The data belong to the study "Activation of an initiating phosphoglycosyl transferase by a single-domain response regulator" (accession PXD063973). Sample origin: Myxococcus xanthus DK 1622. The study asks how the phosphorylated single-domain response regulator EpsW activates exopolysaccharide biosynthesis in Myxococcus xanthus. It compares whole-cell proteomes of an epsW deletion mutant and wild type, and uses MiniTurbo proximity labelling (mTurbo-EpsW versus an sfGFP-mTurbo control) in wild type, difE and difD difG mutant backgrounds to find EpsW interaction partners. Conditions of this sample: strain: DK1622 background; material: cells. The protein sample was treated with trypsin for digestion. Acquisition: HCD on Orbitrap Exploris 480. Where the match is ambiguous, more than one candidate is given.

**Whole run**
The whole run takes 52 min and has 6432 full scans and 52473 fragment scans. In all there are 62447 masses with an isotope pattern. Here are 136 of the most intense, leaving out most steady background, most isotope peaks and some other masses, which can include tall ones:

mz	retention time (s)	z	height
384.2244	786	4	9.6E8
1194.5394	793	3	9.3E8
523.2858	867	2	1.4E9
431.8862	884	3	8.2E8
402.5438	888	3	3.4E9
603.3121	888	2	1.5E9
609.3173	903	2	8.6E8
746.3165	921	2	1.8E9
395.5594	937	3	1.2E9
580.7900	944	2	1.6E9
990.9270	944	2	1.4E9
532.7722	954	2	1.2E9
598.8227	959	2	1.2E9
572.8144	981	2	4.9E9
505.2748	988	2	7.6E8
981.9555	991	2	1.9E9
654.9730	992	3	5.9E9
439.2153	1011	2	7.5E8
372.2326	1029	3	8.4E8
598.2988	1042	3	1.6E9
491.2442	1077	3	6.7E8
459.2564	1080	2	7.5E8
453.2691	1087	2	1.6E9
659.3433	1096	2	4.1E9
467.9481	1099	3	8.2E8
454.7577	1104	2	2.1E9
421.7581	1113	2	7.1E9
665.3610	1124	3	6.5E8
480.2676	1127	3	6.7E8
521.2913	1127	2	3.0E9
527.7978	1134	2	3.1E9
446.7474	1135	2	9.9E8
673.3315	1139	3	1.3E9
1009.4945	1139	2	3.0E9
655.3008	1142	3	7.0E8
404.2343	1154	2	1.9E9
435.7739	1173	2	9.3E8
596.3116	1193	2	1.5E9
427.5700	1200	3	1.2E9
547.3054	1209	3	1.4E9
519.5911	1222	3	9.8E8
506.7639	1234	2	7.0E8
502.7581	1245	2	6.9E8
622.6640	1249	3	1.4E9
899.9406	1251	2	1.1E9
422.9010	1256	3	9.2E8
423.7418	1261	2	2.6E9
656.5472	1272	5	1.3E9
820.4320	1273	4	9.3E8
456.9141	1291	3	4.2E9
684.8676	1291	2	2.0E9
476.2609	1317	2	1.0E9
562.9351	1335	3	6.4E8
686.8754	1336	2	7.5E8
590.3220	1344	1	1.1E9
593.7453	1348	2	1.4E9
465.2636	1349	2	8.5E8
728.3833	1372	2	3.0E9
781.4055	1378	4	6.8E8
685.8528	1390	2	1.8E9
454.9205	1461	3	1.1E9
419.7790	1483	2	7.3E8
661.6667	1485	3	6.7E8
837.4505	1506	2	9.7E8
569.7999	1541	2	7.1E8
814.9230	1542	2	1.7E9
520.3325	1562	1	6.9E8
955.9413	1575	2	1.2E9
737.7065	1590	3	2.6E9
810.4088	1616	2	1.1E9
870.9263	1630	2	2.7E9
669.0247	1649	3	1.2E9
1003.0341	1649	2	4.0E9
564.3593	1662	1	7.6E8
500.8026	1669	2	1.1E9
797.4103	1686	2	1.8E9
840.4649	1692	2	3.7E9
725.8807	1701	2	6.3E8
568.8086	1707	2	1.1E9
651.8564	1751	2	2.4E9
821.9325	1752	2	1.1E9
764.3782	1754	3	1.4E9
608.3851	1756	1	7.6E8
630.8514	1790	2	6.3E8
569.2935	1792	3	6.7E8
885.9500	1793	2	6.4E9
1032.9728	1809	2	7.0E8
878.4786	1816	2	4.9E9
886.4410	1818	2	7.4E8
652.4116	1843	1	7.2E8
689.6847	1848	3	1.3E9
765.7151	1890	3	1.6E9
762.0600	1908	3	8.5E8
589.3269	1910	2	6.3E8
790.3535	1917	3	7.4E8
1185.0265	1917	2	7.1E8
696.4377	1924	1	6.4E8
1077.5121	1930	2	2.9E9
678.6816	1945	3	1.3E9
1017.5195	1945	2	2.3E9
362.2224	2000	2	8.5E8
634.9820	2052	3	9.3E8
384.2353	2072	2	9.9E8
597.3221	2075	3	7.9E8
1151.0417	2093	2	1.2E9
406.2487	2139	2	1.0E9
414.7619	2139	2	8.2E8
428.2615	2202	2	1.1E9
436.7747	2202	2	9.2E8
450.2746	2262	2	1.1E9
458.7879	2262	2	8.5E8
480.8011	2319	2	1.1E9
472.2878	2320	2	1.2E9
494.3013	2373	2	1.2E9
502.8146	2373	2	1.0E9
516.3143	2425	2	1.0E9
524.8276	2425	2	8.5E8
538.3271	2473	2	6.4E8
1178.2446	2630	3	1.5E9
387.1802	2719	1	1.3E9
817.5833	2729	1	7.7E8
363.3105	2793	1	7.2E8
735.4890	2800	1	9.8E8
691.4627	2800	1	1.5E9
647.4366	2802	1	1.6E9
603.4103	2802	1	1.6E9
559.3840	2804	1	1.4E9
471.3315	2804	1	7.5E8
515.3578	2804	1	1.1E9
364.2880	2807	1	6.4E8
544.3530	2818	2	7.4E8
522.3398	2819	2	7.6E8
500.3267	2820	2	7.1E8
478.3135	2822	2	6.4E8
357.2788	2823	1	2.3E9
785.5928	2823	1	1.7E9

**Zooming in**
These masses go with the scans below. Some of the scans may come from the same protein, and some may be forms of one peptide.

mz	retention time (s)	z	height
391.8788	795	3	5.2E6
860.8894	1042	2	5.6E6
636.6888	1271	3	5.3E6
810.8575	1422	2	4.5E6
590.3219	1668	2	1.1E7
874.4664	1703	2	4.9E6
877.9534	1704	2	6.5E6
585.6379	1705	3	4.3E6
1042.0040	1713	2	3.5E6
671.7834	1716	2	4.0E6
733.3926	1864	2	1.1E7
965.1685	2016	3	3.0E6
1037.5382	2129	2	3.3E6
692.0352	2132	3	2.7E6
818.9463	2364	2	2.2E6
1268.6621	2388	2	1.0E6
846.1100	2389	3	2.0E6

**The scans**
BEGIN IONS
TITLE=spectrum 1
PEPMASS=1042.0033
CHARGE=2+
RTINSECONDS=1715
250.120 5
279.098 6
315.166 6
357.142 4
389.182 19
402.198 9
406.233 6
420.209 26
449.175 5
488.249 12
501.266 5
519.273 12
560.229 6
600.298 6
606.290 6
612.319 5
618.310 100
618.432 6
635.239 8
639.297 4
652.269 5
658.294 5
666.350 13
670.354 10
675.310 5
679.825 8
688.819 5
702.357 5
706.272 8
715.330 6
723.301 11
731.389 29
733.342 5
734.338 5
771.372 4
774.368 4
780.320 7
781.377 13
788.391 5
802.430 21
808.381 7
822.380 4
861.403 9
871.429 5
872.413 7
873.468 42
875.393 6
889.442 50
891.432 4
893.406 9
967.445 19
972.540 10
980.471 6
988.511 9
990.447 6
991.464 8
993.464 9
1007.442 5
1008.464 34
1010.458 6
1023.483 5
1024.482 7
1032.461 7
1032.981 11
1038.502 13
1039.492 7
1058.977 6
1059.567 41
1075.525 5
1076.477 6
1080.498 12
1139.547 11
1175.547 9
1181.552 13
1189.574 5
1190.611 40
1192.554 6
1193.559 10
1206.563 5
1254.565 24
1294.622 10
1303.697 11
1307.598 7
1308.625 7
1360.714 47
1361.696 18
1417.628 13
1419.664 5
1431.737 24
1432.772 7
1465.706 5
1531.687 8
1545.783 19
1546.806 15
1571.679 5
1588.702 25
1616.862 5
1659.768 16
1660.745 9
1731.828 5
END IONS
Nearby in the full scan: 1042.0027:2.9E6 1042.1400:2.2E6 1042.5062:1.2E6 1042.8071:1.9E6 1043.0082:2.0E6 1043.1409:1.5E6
Peptide: YDSTANAGLMSVAALPDGTTK - 0.99
Peaks accounted for:
y4: 406.233
y6: 618.310
y7: 731.389
y8: 802.430
y9: 873.468
y10: 972.540
y11: 1059.567
y12: 1190.611
y13: 1303.697
y14: 1360.714
y15: 1431.737
y16: 1545.783
y17: 1616.862
b2: 279.098
b6: 652.269
b7: 723.301
b8: 780.320
b9: 893.406
b15: 1465.706
y6-H2O: 600.298
b4-H2O: 449.175
b6-NH3: 635.239
b7-NH3: 706.272
b9-H2O: 875.393
b17-H2O: 1659.768
b17-NH3: 1660.745
parent-H2O++: 1032.981
Probably mixed in: AETTSKDQFPTSTAAGNYDTAWDFVGESK/3 at m/z 1042.14, with y4 420.209, y6 666.350, b7 733.342, y7 781.377, b8 861.403, b9 1008.464, y10 1139.547, b11 1206.563, y11 1254.565, y12 1417.628, y14 1588.702

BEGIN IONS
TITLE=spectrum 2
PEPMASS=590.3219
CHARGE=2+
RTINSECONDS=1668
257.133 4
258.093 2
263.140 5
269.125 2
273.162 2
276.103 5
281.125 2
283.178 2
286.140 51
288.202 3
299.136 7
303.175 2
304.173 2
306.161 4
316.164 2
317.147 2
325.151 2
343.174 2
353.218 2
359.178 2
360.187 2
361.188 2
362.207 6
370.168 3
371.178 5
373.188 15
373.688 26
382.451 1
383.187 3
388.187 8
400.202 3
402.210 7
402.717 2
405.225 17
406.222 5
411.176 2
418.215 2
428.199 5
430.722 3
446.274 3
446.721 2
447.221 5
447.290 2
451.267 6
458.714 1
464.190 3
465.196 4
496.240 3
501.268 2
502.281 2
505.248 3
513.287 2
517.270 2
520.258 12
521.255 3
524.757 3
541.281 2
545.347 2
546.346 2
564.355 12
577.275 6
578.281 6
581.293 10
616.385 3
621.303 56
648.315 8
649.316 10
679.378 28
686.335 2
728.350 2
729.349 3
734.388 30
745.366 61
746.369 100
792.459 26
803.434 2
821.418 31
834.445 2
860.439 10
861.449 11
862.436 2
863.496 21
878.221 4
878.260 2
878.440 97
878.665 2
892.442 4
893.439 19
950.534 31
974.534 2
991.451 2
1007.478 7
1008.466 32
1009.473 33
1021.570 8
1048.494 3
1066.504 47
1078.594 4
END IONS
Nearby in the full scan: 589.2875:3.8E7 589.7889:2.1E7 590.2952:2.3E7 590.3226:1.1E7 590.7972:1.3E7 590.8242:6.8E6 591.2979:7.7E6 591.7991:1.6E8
Peptide: TGASALDIYLR - 0.99
Peaks accounted for:
y2: 288.202
y3: 451.267
y4: 564.355
y5: 679.378
y6: 792.459
y7: 863.496
y8: 950.534
y9: 1021.570
y10: 1078.594
b4: 317.147
b5: 388.187
b6: 501.268
b9: 892.442
y9-H2O++: 502.281
b4-H2O: 299.136
b5-H2O: 370.168
a5: 360.187
Probably mixed in: LGMGSITDVMR/2 at m/z 590.30, with y2 306.161, b4 359.178, y4 520.258, y5 621.303, y6 734.388, y7 821.418, y8 878.440, y10 1066.504

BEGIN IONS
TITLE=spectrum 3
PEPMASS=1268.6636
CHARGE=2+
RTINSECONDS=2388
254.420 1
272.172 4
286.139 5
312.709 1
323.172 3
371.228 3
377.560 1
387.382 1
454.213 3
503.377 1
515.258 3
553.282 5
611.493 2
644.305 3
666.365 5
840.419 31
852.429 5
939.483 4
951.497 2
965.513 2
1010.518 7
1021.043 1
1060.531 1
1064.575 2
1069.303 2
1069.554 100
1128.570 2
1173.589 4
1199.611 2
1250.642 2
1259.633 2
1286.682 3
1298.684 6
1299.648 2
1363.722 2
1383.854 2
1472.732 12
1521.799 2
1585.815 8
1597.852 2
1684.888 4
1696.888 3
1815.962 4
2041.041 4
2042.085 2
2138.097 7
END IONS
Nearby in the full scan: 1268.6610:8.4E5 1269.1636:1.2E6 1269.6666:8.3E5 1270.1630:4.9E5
Peptide: LDGIPPQMVLGELYAVPVEGGEPR - 0.99
Peaks accounted for:
y2: 272.172
y5: 515.258
y6: 644.305
y8: 840.419
y9: 939.483
y10: 1010.518
y11: 1173.589
y12: 1286.682
y14: 1472.732
y15: 1585.815
y16: 1684.888
y17: 1815.962
y19: 2041.041
y19++: 1021.043
y20: 2138.097
y20++: 1069.554
b3: 286.139
b8: 852.429
b9: 951.497
b10: 1064.575
b12: 1250.642
b13: 1363.722
b15: 1597.852
b16: 1696.888
y20-H2O++: 1060.531
parent-H2O++: 1259.633
internal-PPQ: 323.172
internal-PPQM: 454.213
internal-PPQMV: 553.282
internal-PPQMVL: 666.365

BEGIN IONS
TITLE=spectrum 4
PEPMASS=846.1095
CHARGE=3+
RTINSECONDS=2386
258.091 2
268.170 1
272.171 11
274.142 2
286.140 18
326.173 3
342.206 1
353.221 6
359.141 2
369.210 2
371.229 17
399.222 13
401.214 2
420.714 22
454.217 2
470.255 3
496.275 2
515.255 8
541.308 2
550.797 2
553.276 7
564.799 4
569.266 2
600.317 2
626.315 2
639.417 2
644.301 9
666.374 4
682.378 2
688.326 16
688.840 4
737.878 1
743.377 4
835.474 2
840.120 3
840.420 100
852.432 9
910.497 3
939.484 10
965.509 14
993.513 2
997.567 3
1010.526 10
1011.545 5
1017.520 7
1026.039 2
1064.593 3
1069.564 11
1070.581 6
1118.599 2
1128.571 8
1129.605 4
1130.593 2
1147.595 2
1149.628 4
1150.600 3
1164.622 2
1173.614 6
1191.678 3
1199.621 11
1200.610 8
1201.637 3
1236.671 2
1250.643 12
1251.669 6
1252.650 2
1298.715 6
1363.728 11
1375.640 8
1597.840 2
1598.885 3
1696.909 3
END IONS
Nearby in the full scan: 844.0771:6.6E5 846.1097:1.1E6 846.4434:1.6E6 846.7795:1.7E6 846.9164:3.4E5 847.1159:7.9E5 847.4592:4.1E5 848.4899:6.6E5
The same neutral mass as scan 3, in a different charge state and at about the same time. Recurring here: scan 3's b16, y2, y5, y6, y8, y9, y10 and y20++.
Peptide: LDGIPPQMVLGELYAVPVEGGEPR - 0.98
Peaks accounted for:
y2: 272.171
y3: 401.214
y5: 515.255
y6: 644.301
y7: 743.377
y8: 840.420
y8++: 420.714
y9: 939.484
y9++: 470.255
y10: 1010.526
y20++: 1069.564
b3: 286.140
b4: 399.222
b5: 496.275
b8: 852.432
b10: 1064.593
b12: 1250.643
b13: 1363.728
b15: 1597.840
b16: 1696.909
y10-NH3: 993.513
a4: 371.229
parent-H2O+++: 840.120
internal-PVE: 326.173

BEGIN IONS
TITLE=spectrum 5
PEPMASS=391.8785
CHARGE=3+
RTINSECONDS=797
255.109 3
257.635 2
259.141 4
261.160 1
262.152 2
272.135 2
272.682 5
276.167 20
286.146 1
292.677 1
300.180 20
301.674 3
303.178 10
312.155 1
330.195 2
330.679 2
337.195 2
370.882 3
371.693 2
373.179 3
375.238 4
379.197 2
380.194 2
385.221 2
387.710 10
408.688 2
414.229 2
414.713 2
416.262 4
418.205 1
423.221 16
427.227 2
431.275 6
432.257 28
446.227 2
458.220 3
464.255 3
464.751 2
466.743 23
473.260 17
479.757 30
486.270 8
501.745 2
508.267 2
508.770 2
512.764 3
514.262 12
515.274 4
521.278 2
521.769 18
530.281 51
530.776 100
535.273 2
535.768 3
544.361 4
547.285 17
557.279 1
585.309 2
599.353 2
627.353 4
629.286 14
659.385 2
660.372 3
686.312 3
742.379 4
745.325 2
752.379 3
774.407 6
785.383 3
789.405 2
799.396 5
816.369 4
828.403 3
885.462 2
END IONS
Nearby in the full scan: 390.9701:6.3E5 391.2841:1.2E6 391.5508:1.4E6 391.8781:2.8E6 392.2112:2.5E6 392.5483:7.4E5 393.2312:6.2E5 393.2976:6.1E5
Peptide: IDRELDGVTR - 0.99
Peaks accounted for:
y2: 276.167
y3: 375.238
y4: 432.257
y5: 547.285
y6: 660.372
y7: 789.405
y8++: 473.260
y9++: 530.776
b3: 385.221
b4: 514.262
b4++: 257.635
b5: 627.353
b6: 742.379
b6++: 371.693
b7: 799.396
y2-NH3: 259.141
y8-H2O++: 464.255
y8-NH3++: 464.751
y9-H2O++: 521.769
a4: 486.270
a5: 599.353
internal-DR: 272.135

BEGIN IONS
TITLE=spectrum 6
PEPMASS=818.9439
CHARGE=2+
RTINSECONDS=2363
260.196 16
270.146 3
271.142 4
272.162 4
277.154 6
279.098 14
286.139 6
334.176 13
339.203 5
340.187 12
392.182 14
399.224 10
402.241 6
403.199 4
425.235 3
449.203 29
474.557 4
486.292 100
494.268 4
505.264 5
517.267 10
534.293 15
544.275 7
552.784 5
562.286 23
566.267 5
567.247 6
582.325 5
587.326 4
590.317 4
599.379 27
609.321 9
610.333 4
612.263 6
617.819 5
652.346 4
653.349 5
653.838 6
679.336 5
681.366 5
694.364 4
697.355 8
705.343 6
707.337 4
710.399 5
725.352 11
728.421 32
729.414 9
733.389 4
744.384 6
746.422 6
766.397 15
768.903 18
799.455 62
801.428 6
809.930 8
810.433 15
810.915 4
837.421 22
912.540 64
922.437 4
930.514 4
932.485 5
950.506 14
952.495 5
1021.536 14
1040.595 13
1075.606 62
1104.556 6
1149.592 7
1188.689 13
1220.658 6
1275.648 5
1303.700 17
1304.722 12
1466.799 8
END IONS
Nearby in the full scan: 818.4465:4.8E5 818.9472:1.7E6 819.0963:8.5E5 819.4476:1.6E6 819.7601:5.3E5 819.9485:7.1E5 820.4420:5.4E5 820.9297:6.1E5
Peptide: GLYDLYLAELPELK - 0.99
Peaks accounted for:
y2: 260.196
y4: 486.292
y5: 599.379
y6: 728.421
y7: 799.455
y8: 912.540
y9: 1075.606
y10: 1188.689
b3: 334.176
b4: 449.203
b5: 562.286
b6: 725.352
b5-H2O: 544.275
b6-H2O: 707.337
a5: 534.293
a6: 697.355
parent-NH3++: 810.433
internal-LY: 277.154
internal-YD: 279.098
internal-ELP: 340.187
internal-LYD: 392.182
internal-LYDL: 505.264
Probably mixed in: EAHQLGAGSALSLAQALANSAFTAR/3 at m/z 819.09, with y6 652.346, y8 837.421, b10 922.437, y9 950.506, y10 1021.536

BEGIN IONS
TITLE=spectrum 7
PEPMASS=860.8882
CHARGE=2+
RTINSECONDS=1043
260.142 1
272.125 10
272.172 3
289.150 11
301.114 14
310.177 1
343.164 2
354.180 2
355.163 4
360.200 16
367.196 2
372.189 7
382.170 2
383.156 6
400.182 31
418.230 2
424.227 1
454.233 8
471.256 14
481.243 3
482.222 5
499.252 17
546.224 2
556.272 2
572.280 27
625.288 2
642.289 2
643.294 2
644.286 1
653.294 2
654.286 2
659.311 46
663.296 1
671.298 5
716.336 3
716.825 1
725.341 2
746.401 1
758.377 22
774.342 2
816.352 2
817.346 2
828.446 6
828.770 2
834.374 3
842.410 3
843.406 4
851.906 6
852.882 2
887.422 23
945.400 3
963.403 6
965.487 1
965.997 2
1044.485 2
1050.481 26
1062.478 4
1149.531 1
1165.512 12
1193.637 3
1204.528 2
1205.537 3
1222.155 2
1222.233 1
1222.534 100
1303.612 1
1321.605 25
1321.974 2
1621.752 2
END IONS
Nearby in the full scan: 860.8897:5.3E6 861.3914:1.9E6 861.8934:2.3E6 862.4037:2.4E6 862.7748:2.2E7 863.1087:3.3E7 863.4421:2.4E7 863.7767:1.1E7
Peptide: VGDQVGDYEVSPDGQR - 0.99
Peaks accounted for:
y3: 360.200
y5: 572.280
y6: 659.311
y7: 758.377
y8: 887.422
y9: 1050.481
y10: 1165.512
y11: 1222.534
y12: 1321.605
y13++: 725.341
b3: 272.125
b4: 400.182
b5: 499.252
b6: 556.272
b7: 671.298
b8: 834.374
b9: 963.403
b10: 1062.478
y6-NH3: 642.289
y11-H2O: 1204.528
y13-H2O++: 716.336
y13-NH3++: 716.825
y14-NH3++: 774.342
b4-H2O: 382.170
b4-NH3: 383.156
b5-H2O: 481.243
b5-NH3: 482.222
b7-H2O: 653.294
b8-H2O: 816.352
b8-NH3: 817.346
b9-H2O: 945.400
a4: 372.189
a5: 471.256
internal-GDQ: 301.114
internal-DQV: 343.164
y11-H2O isotope: 1205.537

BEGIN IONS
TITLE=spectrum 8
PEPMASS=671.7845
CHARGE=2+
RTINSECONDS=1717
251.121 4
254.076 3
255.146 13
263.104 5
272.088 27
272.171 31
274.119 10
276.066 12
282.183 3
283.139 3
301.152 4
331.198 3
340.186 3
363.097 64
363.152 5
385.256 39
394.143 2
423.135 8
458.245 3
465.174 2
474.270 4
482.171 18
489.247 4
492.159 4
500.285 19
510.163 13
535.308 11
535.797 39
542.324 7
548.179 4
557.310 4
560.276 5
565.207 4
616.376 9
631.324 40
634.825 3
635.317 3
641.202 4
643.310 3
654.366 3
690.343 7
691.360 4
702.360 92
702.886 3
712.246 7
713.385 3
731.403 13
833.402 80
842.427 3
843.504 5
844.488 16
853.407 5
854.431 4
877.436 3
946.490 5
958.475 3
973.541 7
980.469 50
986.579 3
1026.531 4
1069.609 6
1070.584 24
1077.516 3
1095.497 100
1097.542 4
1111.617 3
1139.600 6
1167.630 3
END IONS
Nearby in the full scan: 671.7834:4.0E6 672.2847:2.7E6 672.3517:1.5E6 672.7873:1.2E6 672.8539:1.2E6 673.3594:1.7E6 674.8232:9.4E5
Peptide: SC(cam)DFMAMDLPR - 0.99
Peaks accounted for:
y2: 272.171
y3: 385.256
y4: 500.285
y5: 631.324
y6: 702.360
y7: 833.402
y8: 980.469
y9: 1095.497
b3: 363.097
b4: 510.163
b5: 641.202
b6: 712.246
y2-NH3: 255.146
b4-H2O: 492.159
a4: 482.171
internal-DF: 263.104
internal-C(cam)D: 276.066
internal-DFM: 394.143
internal-C(cam)DF: 423.135

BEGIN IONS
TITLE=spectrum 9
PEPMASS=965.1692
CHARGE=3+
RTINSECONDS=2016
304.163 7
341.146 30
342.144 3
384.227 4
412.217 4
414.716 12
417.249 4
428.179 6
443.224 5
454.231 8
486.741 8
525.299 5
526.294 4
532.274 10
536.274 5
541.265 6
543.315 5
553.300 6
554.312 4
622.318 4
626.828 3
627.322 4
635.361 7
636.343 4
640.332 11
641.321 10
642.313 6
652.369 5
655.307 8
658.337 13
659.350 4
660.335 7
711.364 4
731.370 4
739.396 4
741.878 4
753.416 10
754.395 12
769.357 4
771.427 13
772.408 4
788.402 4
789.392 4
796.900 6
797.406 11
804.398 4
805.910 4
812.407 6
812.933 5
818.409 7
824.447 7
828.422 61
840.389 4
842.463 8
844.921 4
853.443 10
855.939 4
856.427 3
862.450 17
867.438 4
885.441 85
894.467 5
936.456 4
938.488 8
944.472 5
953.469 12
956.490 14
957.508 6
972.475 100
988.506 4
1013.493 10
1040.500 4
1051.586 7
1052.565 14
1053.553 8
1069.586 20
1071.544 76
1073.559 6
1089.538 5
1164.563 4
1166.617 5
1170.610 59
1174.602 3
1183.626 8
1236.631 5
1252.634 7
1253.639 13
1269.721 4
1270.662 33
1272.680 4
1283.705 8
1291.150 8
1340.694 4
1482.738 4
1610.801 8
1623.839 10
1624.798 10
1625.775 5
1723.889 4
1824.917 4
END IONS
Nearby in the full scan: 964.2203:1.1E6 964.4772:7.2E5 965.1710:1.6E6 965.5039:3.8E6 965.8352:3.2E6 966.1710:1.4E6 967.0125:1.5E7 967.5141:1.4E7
Peptide: QLTSLDIANINSPDQIVVSGPAQDIER - 0.99
Peaks accounted for:
y2: 304.163
y3: 417.249
y4: 532.274
y5: 660.335
y6: 731.370
y7: 828.422
y7++: 414.716
y8: 885.441
y8++: 443.224
y9: 972.475
y9++: 486.741
y10: 1071.544
y10++: 536.274
y11: 1170.610
y12: 1283.705
y15: 1623.839
y16++: 855.939
y17: 1824.917
b5: 543.315
b6: 658.337
b7: 771.427
b8: 842.463
b10: 1069.586
b11: 1183.626
b12: 1270.662
b14: 1482.738
b15: 1610.801
b16: 1723.889
y5-H2O: 642.313
y8-H2O: 867.438
b4-H2O: 412.217
b5-H2O: 525.299
b5-NH3: 526.294
b6-H2O: 640.332
b6-NH3: 641.321
b7-H2O: 753.416
b7-NH3: 754.395
b8-H2O: 824.447
b9-H2O: 938.488
b10-H2O: 1051.586
b10-NH3: 1052.565
b11-NH3: 1166.617
b12-NH3: 1253.639
internal-PDQ: 341.146
internal-SPDQ: 428.179
internal-PDQI: 454.231
internal-PDQIV: 553.300
internal-PDQIVV: 652.369

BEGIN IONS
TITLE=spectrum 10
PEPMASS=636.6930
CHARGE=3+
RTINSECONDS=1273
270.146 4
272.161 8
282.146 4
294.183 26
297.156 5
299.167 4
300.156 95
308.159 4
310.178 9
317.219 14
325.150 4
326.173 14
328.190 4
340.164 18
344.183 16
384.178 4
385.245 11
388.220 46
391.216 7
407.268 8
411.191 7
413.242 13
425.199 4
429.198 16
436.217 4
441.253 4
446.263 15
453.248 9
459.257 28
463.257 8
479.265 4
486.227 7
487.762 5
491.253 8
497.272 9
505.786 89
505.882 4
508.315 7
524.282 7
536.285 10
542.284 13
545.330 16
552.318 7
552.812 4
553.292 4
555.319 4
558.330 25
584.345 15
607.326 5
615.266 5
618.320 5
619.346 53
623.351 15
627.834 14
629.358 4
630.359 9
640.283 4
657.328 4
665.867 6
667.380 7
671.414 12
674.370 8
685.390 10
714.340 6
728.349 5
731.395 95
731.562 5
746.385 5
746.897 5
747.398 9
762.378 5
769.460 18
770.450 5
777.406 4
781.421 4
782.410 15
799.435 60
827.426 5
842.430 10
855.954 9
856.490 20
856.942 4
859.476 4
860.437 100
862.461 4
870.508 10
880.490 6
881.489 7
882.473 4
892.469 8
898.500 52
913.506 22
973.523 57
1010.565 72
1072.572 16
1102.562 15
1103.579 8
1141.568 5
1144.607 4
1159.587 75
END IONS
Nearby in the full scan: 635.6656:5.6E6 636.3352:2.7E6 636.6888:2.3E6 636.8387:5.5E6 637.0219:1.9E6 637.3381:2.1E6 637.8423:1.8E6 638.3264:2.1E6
Peptide: KLGEGVTNVPGGQLVAPGSK - 0.90
Peaks accounted for:
y4: 388.220
y5: 459.257
y6: 558.330
y7: 671.414
y9: 856.490
y10: 913.506
y11: 1010.565
y11++: 505.786
y12++: 555.319
b6: 584.345
b7: 685.390
b8: 799.435
b9: 898.500
b19++: 881.489
y5-H2O: 441.253
y11-NH3++: 497.272
b7-H2O: 667.380
b8-H2O: 781.421
b8-NH3: 782.410
b8-H2O++: 391.216
b9-H2O: 880.490
a9: 870.508
internal-LGE-H2O: 282.146
internal-LGE: 300.156
internal-PGGQ: 340.164
internal-PGGQL: 453.248
internal-PGGQLV: 552.318

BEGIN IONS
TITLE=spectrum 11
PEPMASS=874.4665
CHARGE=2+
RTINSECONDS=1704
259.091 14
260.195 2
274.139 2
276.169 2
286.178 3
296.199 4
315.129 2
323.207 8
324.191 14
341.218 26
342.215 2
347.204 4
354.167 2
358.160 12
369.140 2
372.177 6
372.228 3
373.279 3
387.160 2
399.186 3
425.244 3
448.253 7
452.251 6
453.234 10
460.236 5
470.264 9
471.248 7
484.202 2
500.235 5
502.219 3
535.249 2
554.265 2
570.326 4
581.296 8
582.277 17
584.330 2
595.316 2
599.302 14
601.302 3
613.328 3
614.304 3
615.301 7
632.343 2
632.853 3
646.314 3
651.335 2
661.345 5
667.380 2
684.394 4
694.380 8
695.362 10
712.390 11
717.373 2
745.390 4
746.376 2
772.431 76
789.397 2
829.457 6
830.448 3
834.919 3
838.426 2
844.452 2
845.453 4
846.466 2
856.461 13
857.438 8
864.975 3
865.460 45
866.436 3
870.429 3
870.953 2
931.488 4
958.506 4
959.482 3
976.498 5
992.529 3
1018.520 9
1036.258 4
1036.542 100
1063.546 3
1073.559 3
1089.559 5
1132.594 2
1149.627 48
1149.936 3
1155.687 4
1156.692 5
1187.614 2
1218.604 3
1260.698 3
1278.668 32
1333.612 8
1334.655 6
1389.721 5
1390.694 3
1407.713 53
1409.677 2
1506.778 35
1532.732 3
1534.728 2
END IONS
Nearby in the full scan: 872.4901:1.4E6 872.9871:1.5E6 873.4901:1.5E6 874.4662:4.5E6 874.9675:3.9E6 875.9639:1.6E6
Peptide: QLVEELYTPNLTATR - 0.99
Peaks accounted for:
y2: 276.169
y3: 347.204
y4: 448.253
y7: 772.431
y9: 1036.542
y10: 1149.627
y11: 1278.668
y12: 1407.713
y13: 1506.778
b3: 341.218
b4: 470.264
b5: 599.302
b6: 712.390
b8: 976.498
b9: 1073.559
y8-NH3: 856.461
y10-NH3: 1132.594
y12-NH3: 1390.694
y13-NH3++: 745.390
b3-H2O: 323.207
b3-NH3: 324.191
b4-H2O: 452.251
b4-NH3: 453.234
b5-H2O: 581.296
b5-NH3: 582.277
b6-H2O: 694.380
b6-NH3: 695.362
b7-H2O: 857.438
b8-NH3: 959.482
a6: 684.394
parent-H2O++: 865.460
internal-EE: 259.091
internal-TAT: 274.139
internal-EEL-H2O: 354.167
internal-VEE: 358.160
internal-EEL: 372.177
internal-LVEE: 471.248
Probably mixed in: TIAQDEASSVVWGMPR/2 at m/z 873.93, with b3 286.178, y4 460.236, y5 646.314, y7 844.452, y8 931.488, y9 1018.520, y10 1089.559

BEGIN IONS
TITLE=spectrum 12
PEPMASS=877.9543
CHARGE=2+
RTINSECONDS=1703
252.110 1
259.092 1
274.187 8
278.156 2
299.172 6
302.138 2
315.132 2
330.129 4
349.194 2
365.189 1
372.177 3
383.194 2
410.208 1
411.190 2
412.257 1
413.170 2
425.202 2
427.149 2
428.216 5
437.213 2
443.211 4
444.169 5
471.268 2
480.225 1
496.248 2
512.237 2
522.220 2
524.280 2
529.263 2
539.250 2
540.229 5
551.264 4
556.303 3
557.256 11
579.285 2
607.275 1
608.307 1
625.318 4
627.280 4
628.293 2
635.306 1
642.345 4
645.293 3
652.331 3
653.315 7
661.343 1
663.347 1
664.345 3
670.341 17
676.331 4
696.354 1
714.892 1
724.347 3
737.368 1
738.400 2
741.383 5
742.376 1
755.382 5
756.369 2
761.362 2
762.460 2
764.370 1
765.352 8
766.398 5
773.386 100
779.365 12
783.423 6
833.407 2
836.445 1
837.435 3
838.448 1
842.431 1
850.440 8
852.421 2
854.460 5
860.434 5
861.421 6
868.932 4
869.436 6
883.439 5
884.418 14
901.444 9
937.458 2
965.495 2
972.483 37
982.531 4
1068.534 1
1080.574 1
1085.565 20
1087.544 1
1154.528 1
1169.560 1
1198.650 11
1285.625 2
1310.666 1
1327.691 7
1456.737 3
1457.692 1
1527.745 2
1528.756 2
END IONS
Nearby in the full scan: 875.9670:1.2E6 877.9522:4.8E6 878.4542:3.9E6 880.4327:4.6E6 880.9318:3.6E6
Peptide: LNAEELIAQPPTEAMK - 0.98
Peaks accounted for:
y2: 278.156
y3: 349.194
y5: 579.285
y6: 676.331
y7: 773.386
y8: 901.444
y9: 972.483
y10: 1085.565
y11: 1198.650
y12: 1327.691
y12++: 664.345
y13: 1456.737
b3: 299.172
b4: 428.216
b5: 557.256
b6: 670.341
b7: 783.423
b8: 854.460
b9: 982.531
y7-H2O: 755.382
y7-NH3: 756.369
y8-H2O: 883.439
y8-NH3: 884.418
y10-NH3: 1068.534
y12-NH3: 1310.666
b4-H2O: 410.208
b4-NH3: 411.190
b5-H2O: 539.250
b5-NH3: 540.229
b6-H2O: 652.331
b6-NH3: 653.315
b7-NH3: 766.398
b8-H2O: 836.445
b8-NH3: 837.435
b9-NH3: 965.495
a5: 529.263
a6: 642.345
parent-NH3++: 869.436
internal-EE: 259.092
internal-NAE: 315.132
internal-AEE: 330.129
internal-EEL: 372.177
internal-PPTE: 425.202
internal-AEEL: 443.211
internal-PPTEAM: 627.280

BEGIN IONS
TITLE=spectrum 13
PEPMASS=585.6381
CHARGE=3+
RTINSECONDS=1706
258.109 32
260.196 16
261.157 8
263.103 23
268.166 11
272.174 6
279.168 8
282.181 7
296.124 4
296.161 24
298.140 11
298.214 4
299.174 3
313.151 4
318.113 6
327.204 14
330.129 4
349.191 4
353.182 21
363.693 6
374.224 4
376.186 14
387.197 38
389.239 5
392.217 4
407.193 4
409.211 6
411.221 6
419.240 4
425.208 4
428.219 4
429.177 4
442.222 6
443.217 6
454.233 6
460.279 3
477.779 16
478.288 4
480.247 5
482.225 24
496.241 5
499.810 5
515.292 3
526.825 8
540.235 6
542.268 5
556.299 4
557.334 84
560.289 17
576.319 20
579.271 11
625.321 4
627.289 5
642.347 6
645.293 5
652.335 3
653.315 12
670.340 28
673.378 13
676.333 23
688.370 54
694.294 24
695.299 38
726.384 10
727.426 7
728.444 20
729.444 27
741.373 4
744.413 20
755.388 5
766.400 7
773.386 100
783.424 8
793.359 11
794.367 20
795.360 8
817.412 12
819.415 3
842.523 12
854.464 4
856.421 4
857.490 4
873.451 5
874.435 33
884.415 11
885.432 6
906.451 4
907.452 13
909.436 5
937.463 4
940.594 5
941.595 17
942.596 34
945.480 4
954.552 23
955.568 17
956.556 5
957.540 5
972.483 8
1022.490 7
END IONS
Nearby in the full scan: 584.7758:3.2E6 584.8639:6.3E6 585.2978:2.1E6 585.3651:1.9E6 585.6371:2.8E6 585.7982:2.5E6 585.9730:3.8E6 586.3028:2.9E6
Same neutral mass as scan 12, at another charge and at about the same time. Shared peaks include that scan's b4, b6, b7, b8, y3, y6, y7 and y9.
Peptide: LNAEELIAQPPTEAMK - 0.99
Peaks accounted for:
y3: 349.191
y6: 676.333
y7: 773.386
y7++: 387.197
y9: 972.483
b3: 299.174
b4: 428.219
b6: 670.340
b7: 783.424
b8: 854.464
y8-NH3: 884.415
y8-H2O++: 442.222
b5-NH3: 540.235
b6-H2O: 652.335
b6-NH3: 653.315
b7-NH3: 766.400
a6: 642.347
internal-PPT: 296.161
internal-LIA: 298.214
internal-AEE: 330.129
internal-AEEL: 443.217
internal-PPTEA: 496.241

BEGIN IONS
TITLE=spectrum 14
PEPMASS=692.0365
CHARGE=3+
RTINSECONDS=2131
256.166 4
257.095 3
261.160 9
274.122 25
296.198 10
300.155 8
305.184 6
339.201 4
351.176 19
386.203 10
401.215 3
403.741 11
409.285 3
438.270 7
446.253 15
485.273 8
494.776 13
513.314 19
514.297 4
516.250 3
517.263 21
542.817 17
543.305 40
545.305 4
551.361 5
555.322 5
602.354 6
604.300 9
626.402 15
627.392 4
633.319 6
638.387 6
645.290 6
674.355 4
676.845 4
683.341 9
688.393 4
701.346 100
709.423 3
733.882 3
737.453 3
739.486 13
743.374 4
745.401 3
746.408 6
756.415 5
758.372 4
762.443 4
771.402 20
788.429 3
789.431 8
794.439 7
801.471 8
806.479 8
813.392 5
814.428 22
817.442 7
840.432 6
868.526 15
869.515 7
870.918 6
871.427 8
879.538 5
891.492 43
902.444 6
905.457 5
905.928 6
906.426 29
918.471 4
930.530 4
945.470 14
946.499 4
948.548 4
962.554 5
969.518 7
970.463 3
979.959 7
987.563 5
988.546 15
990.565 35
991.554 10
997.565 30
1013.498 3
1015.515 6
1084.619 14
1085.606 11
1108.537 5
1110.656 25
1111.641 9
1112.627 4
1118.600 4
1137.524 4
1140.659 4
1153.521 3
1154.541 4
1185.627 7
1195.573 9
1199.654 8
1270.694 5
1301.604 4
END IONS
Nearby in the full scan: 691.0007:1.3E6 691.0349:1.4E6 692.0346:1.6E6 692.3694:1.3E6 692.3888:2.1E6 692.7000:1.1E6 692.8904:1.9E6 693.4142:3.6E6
Peptide: AAPVVLGTAVSYMLPSPDGTK - 0.99
Peaks accounted for:
y3: 305.184
y5: 517.263
y6: 604.300
y7: 701.346
y7++: 351.176
y8: 814.428
y9: 945.470
y10: 1108.537
y11: 1195.573
y13++: 683.341
b4: 339.201
b5: 438.270
b6: 551.361
b8: 709.423
b10: 879.538
b9-H2O: 762.443
b11-H2O: 948.548
internal-PVV: 296.198
internal-PVVL: 409.285
Probably mixed in: LC(cam)IEEILPAVAR/2 at m/z 692.39, with b2 274.122, y5 513.314, b4 516.250, y6 626.402, b5 645.290, y7 739.486, b6 758.372, y8 868.526, y9 997.565, y10 1110.656

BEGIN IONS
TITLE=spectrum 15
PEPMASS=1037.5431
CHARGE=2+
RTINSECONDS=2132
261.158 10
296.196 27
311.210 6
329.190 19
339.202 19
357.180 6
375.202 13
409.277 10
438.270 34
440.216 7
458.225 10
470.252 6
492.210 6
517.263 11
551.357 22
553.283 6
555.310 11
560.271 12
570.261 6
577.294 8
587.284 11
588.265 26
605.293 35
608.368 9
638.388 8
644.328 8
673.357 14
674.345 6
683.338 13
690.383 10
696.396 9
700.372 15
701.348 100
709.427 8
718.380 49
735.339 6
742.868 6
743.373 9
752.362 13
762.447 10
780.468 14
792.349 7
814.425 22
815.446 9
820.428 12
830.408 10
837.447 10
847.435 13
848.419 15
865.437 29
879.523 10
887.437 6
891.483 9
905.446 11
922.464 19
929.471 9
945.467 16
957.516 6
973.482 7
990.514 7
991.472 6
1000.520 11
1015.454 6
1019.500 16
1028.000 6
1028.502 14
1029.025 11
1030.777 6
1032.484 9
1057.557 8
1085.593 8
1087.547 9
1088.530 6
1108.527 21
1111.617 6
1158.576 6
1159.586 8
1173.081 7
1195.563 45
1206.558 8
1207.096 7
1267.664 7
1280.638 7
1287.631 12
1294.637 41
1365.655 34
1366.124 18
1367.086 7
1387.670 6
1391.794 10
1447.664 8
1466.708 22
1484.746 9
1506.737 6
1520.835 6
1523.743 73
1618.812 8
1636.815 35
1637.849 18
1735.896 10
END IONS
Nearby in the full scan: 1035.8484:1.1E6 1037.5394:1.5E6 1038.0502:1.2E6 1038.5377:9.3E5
Same neutral mass as scan 14, in a different charge state and at about the same time. Shared peaks include scan 14's b10, y5, y7, y8, y9, y10, y11 and y13++.
Peptide: AAPVVLGTAVSYMLPSPDGTK - 0.99
Peaks accounted for:
y5: 517.263
y7: 701.348
y8: 814.425
y9: 945.467
y10: 1108.527
y11: 1195.563
y12: 1294.637
y13: 1365.655
y13++: 683.338
y14: 1466.708
y15: 1523.743
y16: 1636.815
y17: 1735.896
b4: 339.202
b5: 438.270
b6: 551.357
b7: 608.368
b8: 709.427
b9: 780.468
b10: 879.523
y13-H2O++: 674.345
y15-NH3: 1506.737
y16-H2O: 1618.812
y19-H2O++: 957.516
b9-H2O: 762.447
b12-H2O: 1111.617
parent-NH3++: 1029.025
internal-PVV: 296.196
internal-PVVL: 409.277

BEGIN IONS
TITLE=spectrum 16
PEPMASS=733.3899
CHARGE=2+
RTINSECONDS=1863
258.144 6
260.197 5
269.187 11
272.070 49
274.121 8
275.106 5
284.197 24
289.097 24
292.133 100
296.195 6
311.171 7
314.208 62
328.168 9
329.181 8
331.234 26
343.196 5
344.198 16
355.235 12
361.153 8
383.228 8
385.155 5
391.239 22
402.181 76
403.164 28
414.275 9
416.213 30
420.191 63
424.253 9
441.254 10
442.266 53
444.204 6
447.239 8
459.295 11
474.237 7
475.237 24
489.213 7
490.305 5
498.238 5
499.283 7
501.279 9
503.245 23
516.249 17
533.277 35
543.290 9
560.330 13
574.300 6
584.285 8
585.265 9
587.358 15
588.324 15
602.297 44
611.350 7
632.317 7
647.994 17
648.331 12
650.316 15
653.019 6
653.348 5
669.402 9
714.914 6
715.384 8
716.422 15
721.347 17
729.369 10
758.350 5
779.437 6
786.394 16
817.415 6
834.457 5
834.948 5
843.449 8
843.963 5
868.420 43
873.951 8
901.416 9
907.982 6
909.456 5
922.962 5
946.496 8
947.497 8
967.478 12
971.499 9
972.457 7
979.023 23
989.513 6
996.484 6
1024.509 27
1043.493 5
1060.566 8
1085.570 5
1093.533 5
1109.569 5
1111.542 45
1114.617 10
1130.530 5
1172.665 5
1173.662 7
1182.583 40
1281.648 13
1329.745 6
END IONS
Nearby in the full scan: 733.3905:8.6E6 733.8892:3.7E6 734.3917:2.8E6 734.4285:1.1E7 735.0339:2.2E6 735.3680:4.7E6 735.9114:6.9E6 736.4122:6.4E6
Peptide: LAVASGVFAFSPDGK - 0.99
Peaks accounted for:
y4: 416.213
y5: 503.245
y6: 650.316
y7: 721.347
y8: 868.420
y9: 967.478
y10: 1024.509
y11: 1111.542
y12: 1182.583
y13: 1281.648
b3: 284.197
b4: 355.235
b5: 442.266
b6: 499.283
y9-H2O++: 475.237
y11-H2O: 1093.533
y13-H2O++: 632.317
b5-H2O: 424.253
internal-VAS: 258.144
internal-AVAS: 329.181

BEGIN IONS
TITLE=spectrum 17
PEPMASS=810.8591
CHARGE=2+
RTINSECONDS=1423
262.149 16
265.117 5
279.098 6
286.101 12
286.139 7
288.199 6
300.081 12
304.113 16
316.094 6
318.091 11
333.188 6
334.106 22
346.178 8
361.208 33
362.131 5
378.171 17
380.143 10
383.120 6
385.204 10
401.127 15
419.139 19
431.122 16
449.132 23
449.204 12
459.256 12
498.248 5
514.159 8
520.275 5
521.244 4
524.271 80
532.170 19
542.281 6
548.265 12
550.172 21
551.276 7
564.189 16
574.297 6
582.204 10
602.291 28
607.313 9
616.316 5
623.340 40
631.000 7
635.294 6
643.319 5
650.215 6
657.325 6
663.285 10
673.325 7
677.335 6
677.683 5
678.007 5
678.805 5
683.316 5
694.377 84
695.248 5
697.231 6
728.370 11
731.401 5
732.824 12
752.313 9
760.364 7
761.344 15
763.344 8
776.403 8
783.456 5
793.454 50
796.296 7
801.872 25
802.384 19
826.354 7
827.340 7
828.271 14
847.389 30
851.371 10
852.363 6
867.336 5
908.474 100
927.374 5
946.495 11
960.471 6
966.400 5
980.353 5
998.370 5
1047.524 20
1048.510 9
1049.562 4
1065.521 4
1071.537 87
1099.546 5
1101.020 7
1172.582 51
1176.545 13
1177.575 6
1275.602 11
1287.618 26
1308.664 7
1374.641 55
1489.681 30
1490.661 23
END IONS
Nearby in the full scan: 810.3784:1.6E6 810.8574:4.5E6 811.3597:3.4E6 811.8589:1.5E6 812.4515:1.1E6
Peptide: MDSDTYDVAVYDVK - 0.99
Peaks accounted for:
y3: 361.208
y4: 524.271
y5: 623.340
y6: 694.377
y7: 793.454
y8: 908.474
y9: 1071.537
y10: 1172.582
y11: 1287.618
y12: 1374.641
y13: 1489.681
b3: 334.106
b4: 449.132
b7: 828.271
b9: 998.370
b3-H2O: 316.094
b4-H2O: 431.122
b5-H2O: 532.170
internal-TY: 265.117
internal-YD: 279.098
internal-SDT-H2O: 286.101
internal-DVA: 286.139
internal-DSD-H2O: 300.081
internal-SDT: 304.113
internal-DSD: 318.091
internal-DTY: 380.143
internal-DSDT: 419.139
internal-YDVA: 449.204

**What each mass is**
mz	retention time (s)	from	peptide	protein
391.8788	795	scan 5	IDRELDGVTR	fabD
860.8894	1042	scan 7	VGDQVGDYEVSPDGQR	aglU
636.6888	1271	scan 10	KLGEGVTNVPGGQLVAPGSK	aglU
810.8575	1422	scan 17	MDSDTYDVAVYDVK	aglU
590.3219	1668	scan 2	TGASALDIYLR	Iron-containing redox enzyme family protein (Q1D6J5)
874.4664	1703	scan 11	QLVEELYTPNLTATR	Iron-containing redox enzyme family protein (Q1D6J5)
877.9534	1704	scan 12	LNAEELIAQPPTEAMK	Iron-containing redox enzyme family protein (Q1D6J5)
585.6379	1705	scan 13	LNAEELIAQPPTEAMK	Iron-containing redox enzyme family protein (Q1D6J5)
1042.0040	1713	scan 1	YDSTANAGLMSVAALPDGTTK	aglU
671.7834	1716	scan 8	SC(cam)DFMAMDLPR	aglU
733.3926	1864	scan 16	LAVASGVFAFSPDGK	aglU
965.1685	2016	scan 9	QLTSLDIANINSPDQIVVSGPAQDIER	fabD
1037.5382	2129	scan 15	AAPVVLGTAVSYMLPSPDGTK	aglU
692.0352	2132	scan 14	AAPVVLGTAVSYMLPSPDGTK	aglU
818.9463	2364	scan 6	GLYDLYLAELPELK	aglU
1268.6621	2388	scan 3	LDGIPPQMVLGELYAVPVEGGEPR	aglU
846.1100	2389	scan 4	LDGIPPQMVLGELYAVPVEGGEPR	aglU

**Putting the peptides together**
- Scans 1, 3, 4, 6, 7, 8, 10, 14, 15, 16 and 17: 9 peptides of Adventurous gliding motility protein AglU (aglU, Q1D806). These scans cover residues 92-135, 162-182, 247-262, 274-287, 291-305, 356-376, 450-460 and 490-503 of its 547 residues.
- Scans 2, 11, 12 and 13: 3 peptides of Iron-containing redox enzyme family protein (MXAN_3534, Q1D6J5). These scans cover residues 6-20, 116-131 and 221-231 of its 250 residues.
- Scans 5 and 9: 2 peptides of [acyl-carrier-protein] S-malonyltransferase (fabD, Q1D5F1). These scans cover residues 315-324 and 505-531 of its 657 residues.